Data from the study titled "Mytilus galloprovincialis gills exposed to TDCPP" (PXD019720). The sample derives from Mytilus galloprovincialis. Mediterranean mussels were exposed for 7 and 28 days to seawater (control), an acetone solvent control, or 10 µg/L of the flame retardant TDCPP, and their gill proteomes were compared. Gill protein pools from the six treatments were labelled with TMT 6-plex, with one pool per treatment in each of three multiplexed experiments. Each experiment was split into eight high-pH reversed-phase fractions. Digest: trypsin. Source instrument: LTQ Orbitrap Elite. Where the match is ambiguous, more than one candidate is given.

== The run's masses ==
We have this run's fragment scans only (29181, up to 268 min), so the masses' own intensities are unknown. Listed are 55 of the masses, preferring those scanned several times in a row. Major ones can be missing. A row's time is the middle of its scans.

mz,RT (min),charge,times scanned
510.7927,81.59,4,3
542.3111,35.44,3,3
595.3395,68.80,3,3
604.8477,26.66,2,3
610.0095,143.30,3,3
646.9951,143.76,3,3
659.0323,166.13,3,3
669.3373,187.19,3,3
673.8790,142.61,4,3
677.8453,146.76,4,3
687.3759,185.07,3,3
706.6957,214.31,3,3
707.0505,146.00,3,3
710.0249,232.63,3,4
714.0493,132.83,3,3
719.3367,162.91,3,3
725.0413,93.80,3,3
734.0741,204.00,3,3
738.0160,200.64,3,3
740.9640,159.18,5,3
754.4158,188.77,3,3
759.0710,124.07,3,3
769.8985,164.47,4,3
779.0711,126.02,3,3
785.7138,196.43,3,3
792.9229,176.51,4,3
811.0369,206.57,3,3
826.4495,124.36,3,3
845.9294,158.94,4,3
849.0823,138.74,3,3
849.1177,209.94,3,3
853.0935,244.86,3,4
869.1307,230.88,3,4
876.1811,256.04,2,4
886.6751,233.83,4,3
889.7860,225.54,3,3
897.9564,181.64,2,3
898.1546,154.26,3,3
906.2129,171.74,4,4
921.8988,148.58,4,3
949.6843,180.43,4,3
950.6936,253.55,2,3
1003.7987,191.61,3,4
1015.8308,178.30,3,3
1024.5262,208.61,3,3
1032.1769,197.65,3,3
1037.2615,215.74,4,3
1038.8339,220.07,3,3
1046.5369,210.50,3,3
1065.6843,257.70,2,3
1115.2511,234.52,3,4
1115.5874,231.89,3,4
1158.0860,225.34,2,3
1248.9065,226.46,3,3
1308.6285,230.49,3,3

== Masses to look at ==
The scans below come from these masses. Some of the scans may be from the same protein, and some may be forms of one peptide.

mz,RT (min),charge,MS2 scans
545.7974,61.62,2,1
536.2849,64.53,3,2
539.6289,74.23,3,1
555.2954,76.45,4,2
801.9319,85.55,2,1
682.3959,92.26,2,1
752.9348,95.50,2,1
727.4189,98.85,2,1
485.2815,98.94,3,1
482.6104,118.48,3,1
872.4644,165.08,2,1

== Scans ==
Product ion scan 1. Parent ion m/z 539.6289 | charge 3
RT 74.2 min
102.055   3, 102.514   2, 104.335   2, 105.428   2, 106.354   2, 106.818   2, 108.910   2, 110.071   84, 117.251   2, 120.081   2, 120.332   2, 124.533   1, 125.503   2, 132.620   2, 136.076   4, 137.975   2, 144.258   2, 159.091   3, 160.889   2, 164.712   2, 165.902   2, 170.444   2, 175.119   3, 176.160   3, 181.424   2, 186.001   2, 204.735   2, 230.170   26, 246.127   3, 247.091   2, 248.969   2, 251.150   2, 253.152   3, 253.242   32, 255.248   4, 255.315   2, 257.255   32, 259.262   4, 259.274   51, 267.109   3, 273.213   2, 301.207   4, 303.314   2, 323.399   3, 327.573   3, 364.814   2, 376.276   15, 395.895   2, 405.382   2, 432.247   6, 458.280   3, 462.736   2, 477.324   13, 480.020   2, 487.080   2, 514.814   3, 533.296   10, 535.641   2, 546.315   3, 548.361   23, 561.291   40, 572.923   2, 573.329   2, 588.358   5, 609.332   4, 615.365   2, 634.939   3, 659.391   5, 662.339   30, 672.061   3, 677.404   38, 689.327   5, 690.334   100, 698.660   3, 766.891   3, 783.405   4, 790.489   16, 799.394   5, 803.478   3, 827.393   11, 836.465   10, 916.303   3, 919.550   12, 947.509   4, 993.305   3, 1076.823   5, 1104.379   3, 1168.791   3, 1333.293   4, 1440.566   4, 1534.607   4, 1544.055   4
Ions assigned:
376.28,y1
477.32,y2
548.36,y3
677.40,y4
790.49,y5
301.21,b1
432.25,b2
561.29,b3
690.33,b4
827.39,b5
659.39,y4-H2O
273.21,a1
533.30,a3
662.34,a4
799.39,a5
251.15,internal HL
267.11,internal EH
102.06,immonium E
110.07,immonium H
230.17,tag ion
What it could be:
  [TMT6plex]-AMEEHLEATK[TMT6plex] (99%)
From: mitogen-activated protein kinase kinase (MGAL_10B007939, A0A8B6CWY2)

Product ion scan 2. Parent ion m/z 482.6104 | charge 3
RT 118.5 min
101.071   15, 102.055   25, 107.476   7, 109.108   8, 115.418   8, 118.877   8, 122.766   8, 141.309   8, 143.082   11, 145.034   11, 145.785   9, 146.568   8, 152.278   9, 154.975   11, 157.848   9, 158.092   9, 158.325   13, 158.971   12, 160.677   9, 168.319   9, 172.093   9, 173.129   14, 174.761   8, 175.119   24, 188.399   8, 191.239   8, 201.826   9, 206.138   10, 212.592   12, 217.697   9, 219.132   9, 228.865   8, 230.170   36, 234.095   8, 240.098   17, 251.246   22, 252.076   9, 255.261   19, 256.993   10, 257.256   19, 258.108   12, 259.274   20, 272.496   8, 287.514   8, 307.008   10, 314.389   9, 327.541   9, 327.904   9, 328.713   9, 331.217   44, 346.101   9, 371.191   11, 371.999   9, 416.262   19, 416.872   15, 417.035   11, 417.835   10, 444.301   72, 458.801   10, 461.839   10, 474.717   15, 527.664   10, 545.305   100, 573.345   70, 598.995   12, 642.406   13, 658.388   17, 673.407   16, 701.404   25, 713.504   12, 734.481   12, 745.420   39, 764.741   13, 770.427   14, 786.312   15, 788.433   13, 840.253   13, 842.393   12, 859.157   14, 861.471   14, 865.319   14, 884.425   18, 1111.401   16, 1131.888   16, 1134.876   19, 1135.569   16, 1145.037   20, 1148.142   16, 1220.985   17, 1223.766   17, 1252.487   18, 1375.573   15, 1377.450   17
Ions assigned:
175.12,y1
416.26,y3
545.31,y4
658.39,y5
745.42,y6
331.22,b1
444.30,b2
573.35,b3
701.40,b4
788.43,b5
158.09,y1-NH3
770.43,b5-H2O
673.41,a4
371.19,internal LEQ
101.07,immonium Q
102.06,immonium E
230.17,tag ion
What it could be:
  [TMT6plex]-TLEQSIEQIR (99%)
From: Tektin (MGAL_10B025588, A0A8B6GPN2)

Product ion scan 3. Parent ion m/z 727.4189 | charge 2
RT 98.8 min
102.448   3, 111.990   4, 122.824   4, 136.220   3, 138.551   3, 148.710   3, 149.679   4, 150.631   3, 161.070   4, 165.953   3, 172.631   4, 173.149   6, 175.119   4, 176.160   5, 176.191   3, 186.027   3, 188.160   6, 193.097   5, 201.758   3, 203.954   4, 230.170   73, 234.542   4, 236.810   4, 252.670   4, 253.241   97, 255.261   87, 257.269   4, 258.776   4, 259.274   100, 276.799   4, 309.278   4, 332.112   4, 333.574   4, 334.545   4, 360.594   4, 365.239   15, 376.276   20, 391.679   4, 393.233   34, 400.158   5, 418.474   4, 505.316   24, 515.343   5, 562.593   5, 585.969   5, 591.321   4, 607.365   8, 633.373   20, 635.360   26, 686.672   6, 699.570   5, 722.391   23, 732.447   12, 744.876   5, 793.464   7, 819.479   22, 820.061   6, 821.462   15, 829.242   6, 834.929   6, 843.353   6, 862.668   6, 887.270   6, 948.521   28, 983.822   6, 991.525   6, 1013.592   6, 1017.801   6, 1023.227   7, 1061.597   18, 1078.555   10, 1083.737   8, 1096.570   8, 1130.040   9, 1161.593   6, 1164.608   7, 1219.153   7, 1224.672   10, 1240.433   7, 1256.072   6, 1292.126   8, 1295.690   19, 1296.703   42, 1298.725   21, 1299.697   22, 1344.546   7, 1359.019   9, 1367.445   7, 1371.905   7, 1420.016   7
Ions assigned:
376.28,y1
505.32,y2
633.37,y3
732.45,y4
819.48,y5
948.52,y6
1061.60,y7
393.23,b1
635.36,b3
722.39,b4
821.46,b5
1078.56,b7
365.24,a1
607.37,a3
793.46,a5
230.17,tag ion
What it could be:
  [TMT6plex]-YLESVQEK[TMT6plex] (99%)
From: Cytochrome c oxidase subunit 5A, mitochondrial (MGAL_10B070597, A0A8B6C1B9)

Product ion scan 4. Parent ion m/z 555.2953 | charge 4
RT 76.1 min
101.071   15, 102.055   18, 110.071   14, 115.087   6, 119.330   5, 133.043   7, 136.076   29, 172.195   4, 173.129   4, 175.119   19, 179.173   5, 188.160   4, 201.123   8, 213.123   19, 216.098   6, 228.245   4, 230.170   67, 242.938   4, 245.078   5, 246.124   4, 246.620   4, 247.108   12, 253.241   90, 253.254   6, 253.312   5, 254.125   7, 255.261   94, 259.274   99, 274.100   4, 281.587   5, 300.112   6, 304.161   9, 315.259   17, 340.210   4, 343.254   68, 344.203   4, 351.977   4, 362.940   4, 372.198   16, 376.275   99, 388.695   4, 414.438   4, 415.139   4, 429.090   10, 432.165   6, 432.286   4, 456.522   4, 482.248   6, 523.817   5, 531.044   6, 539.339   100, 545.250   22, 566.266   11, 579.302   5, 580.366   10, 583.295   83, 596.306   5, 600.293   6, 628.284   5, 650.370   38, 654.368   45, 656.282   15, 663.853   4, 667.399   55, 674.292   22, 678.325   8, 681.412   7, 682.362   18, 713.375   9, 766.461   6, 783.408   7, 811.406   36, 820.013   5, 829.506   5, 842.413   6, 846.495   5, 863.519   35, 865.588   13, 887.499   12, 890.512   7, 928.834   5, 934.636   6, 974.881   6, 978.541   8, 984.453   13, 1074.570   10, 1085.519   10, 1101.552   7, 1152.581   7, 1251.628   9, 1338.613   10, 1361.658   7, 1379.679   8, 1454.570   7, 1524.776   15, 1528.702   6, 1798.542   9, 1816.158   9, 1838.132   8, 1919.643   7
Ions assigned:
376.28,y1
539.34,y2
667.40,y3
766.46,y4
863.52,y5
978.54,y6
216.10,b2
372.20,b3
583.30,b5
682.36,b6
811.41,b7
678.33,b11 2+
650.37,y3-NH3
846.50,y5-NH3
566.27,b5-NH3
1338.61,b11-NH3
344.20,a3
654.37,a6
783.41,a7
432.17,internal C[Carbamidomethyl]RD
482.25,internal NRPN
545.25,internal LC[Carbamidomethyl]RD
101.07,immonium Q
102.06,immonium E
133.04,immonium C(cam)
136.08,immonium Y
230.17,tag ion
What it could be:
  TNRPNVELC[Carbamidomethyl]RDPVQYK[TMT6plex] (99%)
From: Tektin (MGAL_10B025588, A0A8B6GPN2)

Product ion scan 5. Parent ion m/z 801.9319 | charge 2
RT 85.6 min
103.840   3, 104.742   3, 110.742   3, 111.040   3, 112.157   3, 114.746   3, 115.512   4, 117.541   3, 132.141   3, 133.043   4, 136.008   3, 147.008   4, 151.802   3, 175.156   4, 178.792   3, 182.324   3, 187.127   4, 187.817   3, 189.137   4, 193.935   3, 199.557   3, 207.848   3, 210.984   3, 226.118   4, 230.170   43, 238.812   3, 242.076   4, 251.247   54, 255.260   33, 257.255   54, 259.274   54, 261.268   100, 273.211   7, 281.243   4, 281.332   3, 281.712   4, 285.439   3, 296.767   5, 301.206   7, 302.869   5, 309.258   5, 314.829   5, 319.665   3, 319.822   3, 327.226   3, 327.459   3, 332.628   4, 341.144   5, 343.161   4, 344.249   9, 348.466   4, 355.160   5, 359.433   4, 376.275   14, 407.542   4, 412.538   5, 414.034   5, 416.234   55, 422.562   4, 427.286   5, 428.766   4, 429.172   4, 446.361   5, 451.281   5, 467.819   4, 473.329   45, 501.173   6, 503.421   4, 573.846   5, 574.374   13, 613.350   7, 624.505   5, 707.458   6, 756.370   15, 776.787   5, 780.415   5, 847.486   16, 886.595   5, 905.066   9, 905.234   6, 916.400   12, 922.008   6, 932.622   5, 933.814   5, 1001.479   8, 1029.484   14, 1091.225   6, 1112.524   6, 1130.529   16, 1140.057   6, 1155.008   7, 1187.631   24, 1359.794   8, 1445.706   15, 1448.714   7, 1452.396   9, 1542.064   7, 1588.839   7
Ions assigned:
376.28,y1
473.33,y2
574.37,y3
847.49,y5
1187.63,y8
301.21,b1
416.23,b2
756.37,b5
916.40,b6
1029.48,b7
1130.53,b8
1112.52,b8-H2O
273.21,a1
341.14,internal DPQ
501.17,internal PQDC[Carbamidomethyl]
133.04,immonium C(cam)
230.17,tag ion
What it could be:
  [TMT6plex]-ADPQDC[Carbamidomethyl]ITPK[TMT6plex] (99%)
From: Uncharacterized protein (MGAL_10B002075, A0A8B6DMK9)

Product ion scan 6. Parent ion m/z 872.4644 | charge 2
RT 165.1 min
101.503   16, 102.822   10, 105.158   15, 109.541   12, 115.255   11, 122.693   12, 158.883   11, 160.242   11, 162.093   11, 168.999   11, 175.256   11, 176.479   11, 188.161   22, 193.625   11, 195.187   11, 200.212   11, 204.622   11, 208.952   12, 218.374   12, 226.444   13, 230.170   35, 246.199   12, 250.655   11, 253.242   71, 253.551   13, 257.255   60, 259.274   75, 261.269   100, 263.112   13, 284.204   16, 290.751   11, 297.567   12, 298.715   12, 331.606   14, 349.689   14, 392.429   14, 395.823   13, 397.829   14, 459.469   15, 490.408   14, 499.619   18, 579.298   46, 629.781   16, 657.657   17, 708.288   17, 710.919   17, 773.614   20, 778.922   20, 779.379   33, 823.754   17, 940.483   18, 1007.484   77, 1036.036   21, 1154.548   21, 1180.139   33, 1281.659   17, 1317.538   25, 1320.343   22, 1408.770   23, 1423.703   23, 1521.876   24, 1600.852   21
Ions assigned:
579.30,b3
779.38,b5
1007.48,b7
1154.55,b8
230.17,tag ion
What it could be:
  [TMT6plex]-FSDEAIDFVDK[TMT6plex] (90%)
From: mitogen-activated protein kinase kinase (MGAL_10B007939, A0A8B6CWY2)

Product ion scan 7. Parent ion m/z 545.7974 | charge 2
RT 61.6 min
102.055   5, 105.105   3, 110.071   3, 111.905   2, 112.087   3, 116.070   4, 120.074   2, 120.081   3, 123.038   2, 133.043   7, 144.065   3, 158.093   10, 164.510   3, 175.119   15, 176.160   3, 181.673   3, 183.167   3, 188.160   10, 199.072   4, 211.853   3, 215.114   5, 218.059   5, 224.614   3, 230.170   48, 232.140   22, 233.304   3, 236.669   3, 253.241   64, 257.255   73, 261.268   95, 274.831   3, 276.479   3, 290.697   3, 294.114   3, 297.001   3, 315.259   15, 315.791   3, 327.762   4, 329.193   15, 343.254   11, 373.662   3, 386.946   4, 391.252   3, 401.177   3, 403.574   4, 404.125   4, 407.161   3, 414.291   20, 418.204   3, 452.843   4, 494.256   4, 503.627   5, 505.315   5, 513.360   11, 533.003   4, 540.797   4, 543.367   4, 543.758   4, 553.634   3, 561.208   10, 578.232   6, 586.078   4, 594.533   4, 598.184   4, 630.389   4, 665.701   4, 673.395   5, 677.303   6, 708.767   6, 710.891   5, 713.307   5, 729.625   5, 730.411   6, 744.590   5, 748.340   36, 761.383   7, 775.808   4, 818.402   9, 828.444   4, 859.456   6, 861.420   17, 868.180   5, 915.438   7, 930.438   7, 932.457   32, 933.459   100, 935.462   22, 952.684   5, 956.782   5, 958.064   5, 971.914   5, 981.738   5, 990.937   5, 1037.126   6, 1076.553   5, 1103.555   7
Ions assigned:
175.12,y1
232.14,y2
418.20,y4
578.23,y5
677.30,y6
748.34,y7
343.25,b1
414.29,b2
513.36,b3
673.40,b4
730.41,b5
859.46,b6
158.09,y1-NH3
215.11,y2-NH3
401.18,y4-NH3
561.21,y5-NH3
315.26,a1
404.13,internal C[Carbamidomethyl]GEG
102.06,immonium E
112.09,immonium R-NH3
133.04,immonium C(cam)
230.17,tag ion
What it could be:
  [TMT6plex]-IAVC[Carbamidomethyl]GEGR (99%)
From: Actin-interacting protein 1 (MGAL_10B076930, A0A8B6HDB4)

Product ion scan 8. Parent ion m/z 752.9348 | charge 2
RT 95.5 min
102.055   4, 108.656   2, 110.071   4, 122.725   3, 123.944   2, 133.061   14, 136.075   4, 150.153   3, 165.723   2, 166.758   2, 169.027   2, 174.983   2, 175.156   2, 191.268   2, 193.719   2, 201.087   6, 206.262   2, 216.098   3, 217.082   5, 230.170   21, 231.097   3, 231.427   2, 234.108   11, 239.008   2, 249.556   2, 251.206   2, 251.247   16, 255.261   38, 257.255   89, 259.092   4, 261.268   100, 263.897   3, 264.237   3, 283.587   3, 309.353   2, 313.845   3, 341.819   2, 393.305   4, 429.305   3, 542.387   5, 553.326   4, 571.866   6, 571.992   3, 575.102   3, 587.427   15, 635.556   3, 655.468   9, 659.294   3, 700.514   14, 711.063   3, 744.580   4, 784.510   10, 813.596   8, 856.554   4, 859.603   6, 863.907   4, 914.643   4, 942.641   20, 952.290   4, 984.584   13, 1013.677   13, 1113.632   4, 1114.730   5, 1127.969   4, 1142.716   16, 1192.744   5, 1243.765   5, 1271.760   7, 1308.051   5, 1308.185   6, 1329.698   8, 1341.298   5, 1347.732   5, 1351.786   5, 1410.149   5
Ions assigned:
133.06,y1
234.11,y2
587.43,b1
700.51,b2
813.60,b3
942.64,b4
1013.68,b5
1142.72,b6
571.87,b6 2+
1271.76,b7
216.10,y2-H2O
217.08,y2-NH3
914.64,a4
1114.73,a6
1243.77,a7
102.06,immonium E
230.17,tag ion
What it could be:
  [TMT6plex]-K[TMT6plex]LLEAEETN (99%)
From: Uncharacterized protein (MGAL_10B077567, A0A8B6HIV7)

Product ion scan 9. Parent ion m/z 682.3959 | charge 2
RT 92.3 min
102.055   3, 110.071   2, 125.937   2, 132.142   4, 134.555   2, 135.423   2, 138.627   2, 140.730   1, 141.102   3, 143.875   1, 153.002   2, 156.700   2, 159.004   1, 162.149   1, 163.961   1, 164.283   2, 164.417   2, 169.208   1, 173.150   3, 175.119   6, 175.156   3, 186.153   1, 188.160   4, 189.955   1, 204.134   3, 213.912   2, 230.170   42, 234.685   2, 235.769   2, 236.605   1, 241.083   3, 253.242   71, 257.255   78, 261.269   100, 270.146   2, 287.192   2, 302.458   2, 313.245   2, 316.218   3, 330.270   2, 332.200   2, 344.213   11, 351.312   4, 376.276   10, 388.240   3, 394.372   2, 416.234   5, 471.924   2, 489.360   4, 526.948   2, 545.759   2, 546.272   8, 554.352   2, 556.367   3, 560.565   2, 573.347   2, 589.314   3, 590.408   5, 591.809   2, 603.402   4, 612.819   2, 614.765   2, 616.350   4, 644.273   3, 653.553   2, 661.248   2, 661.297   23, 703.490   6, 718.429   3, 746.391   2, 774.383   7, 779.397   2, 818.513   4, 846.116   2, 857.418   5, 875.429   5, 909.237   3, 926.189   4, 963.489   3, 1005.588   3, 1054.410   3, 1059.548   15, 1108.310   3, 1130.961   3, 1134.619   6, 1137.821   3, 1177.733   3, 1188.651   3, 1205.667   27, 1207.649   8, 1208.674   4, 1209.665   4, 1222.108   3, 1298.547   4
Ions assigned:
376.28,y1
489.36,y2
590.41,y3
703.49,y4
818.51,y5
344.21,b1
546.27,b3
661.30,b4
774.38,b5
875.43,b6
644.27,b4-NH3
857.42,b6-H2O
316.22,a1
746.39,a5
230.17,tag ion
What it could be:
  [TMT6plex]-NSDDITLK[TMT6plex] (90%)
From: Protein TFG (MGAL_10B091861, A0A8B6E2S6)

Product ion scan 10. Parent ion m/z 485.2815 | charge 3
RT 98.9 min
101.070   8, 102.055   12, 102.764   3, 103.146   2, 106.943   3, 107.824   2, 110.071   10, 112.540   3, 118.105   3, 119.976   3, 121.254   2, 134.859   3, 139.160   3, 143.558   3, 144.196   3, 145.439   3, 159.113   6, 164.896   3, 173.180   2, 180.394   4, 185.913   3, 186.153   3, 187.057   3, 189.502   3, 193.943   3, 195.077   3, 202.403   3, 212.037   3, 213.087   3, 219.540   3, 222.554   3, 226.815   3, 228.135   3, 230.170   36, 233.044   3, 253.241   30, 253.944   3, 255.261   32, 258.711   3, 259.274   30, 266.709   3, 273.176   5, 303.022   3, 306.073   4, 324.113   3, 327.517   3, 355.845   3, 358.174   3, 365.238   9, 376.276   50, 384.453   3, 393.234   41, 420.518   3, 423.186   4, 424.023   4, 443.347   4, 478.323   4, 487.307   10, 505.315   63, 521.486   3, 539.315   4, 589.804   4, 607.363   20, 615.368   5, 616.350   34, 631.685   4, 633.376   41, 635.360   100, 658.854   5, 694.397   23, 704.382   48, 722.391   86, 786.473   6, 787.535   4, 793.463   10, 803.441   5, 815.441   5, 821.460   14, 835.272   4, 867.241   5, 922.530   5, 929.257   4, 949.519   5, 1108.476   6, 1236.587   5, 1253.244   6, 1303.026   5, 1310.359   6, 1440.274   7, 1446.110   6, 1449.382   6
The same neutral mass as scan 3, in a different charge state and at about the same time. The peaks in common include scan 3's b1, b3, b4, b5, y1, y2 and y3.
Ions assigned:
376.28,y1
505.32,y2
633.38,y3
393.23,b1
635.36,b3
722.39,b4
821.46,b5
949.52,b6
487.31,y2-H2O
615.37,y3-H2O
616.35,y3-NH3
704.38,b4-H2O
365.24,a1
478.32,a2
607.36,a3
694.40,a4
793.46,a5
228.14,internal VQ
101.07,immonium Q
102.06,immonium E
230.17,tag ion
What it could be:
  [TMT6plex]-YLESVQEK[TMT6plex] (99%)
From: Cytochrome c oxidase subunit 5A, mitochondrial (MGAL_10B070597, A0A8B6C1B9)

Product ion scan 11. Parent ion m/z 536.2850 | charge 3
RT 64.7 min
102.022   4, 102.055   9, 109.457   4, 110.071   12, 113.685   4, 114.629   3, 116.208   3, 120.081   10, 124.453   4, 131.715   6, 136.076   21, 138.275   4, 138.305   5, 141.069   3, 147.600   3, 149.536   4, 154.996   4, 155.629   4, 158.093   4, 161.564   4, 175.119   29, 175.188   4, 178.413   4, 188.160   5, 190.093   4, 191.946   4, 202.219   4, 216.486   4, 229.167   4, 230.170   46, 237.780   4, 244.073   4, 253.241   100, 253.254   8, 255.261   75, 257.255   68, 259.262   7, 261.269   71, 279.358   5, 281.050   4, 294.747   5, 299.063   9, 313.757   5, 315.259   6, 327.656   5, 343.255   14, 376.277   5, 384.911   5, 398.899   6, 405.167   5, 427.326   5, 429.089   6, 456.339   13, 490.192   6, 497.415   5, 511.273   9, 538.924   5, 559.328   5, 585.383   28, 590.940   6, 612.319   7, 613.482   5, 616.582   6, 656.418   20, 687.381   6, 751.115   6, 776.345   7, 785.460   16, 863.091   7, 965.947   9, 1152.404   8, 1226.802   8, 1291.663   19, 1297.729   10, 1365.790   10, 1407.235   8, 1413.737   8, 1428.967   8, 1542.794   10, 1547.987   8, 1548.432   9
Ions assigned:
175.12,y1
343.26,b1
456.34,b2
585.38,b3
656.42,b4
785.46,b5
158.09,y1-NH3
315.26,a1
102.06,immonium E
230.17,tag ion
What it could be:
  [TMT6plex]-LLEAEETNM[Oxidation]RR (90%)
From: Uncharacterized protein (MGAL_10B077567, A0A8B6HIV7)

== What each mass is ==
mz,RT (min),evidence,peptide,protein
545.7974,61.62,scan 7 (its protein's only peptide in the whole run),[TMT6plex]-IAVC[Carbamidomethyl]GEGR,Actin-interacting protein 1 (A0A8B6HDB4) (rests on one peptide)
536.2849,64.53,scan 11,[TMT6plex]-LLEAEETNM[Oxidation]RR,Uncharacterized protein (A0A8B6HIV7)
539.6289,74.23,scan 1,[TMT6plex]-AMEEHLEATK[TMT6plex],mitogen-activated protein kinase kinase (A0A8B6CWY2)
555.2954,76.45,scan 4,TNRPNVELC[Carbamidomethyl]RDPVQYK[TMT6plex],Tektin (A0A8B6GPN2)
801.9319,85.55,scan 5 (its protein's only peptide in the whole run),[TMT6plex]-ADPQDC[Carbamidomethyl]ITPK[TMT6plex],Uncharacterized protein (A0A8B6DMK9) (rests on one peptide)
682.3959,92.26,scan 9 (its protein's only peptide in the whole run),[TMT6plex]-NSDDITLK[TMT6plex],Protein TFG (A0A8B6E2S6) (rests on one peptide)
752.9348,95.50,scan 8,[TMT6plex]-K[TMT6plex]LLEAEETN,Uncharacterized protein (A0A8B6HIV7)
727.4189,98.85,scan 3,[TMT6plex]-YLESVQEK[TMT6plex],"Cytochrome c oxidase subunit 5A, mitochondrial (A0A8B6C1B9)"
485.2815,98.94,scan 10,[TMT6plex]-YLESVQEK[TMT6plex],"Cytochrome c oxidase subunit 5A, mitochondrial (A0A8B6C1B9)"
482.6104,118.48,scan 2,[TMT6plex]-TLEQSIEQIR,Tektin (A0A8B6GPN2)
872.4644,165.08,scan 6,[TMT6plex]-FSDEAIDFVDK[TMT6plex],mitogen-activated protein kinase kinase (A0A8B6CWY2)

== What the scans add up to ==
- Scans 1 and 6: 2 peptides of mitogen-activated protein kinase kinase (MGAL_10B007939, A0A8B6CWY2). These scans cover residues 298-307 and 356-366 of its 414 residues.
- Scans 2 and 4: 2 peptides of Tektin (MGAL_10B025588, A0A8B6GPN2). These scans cover residues 153-162 and 321-336 of its 402 residues.
- Scans 8 and 11: 2 peptides of Uncharacterized protein (MGAL_10B077567, A0A8B6HIV7). These scans cover residues 425-436 of its 590 residues.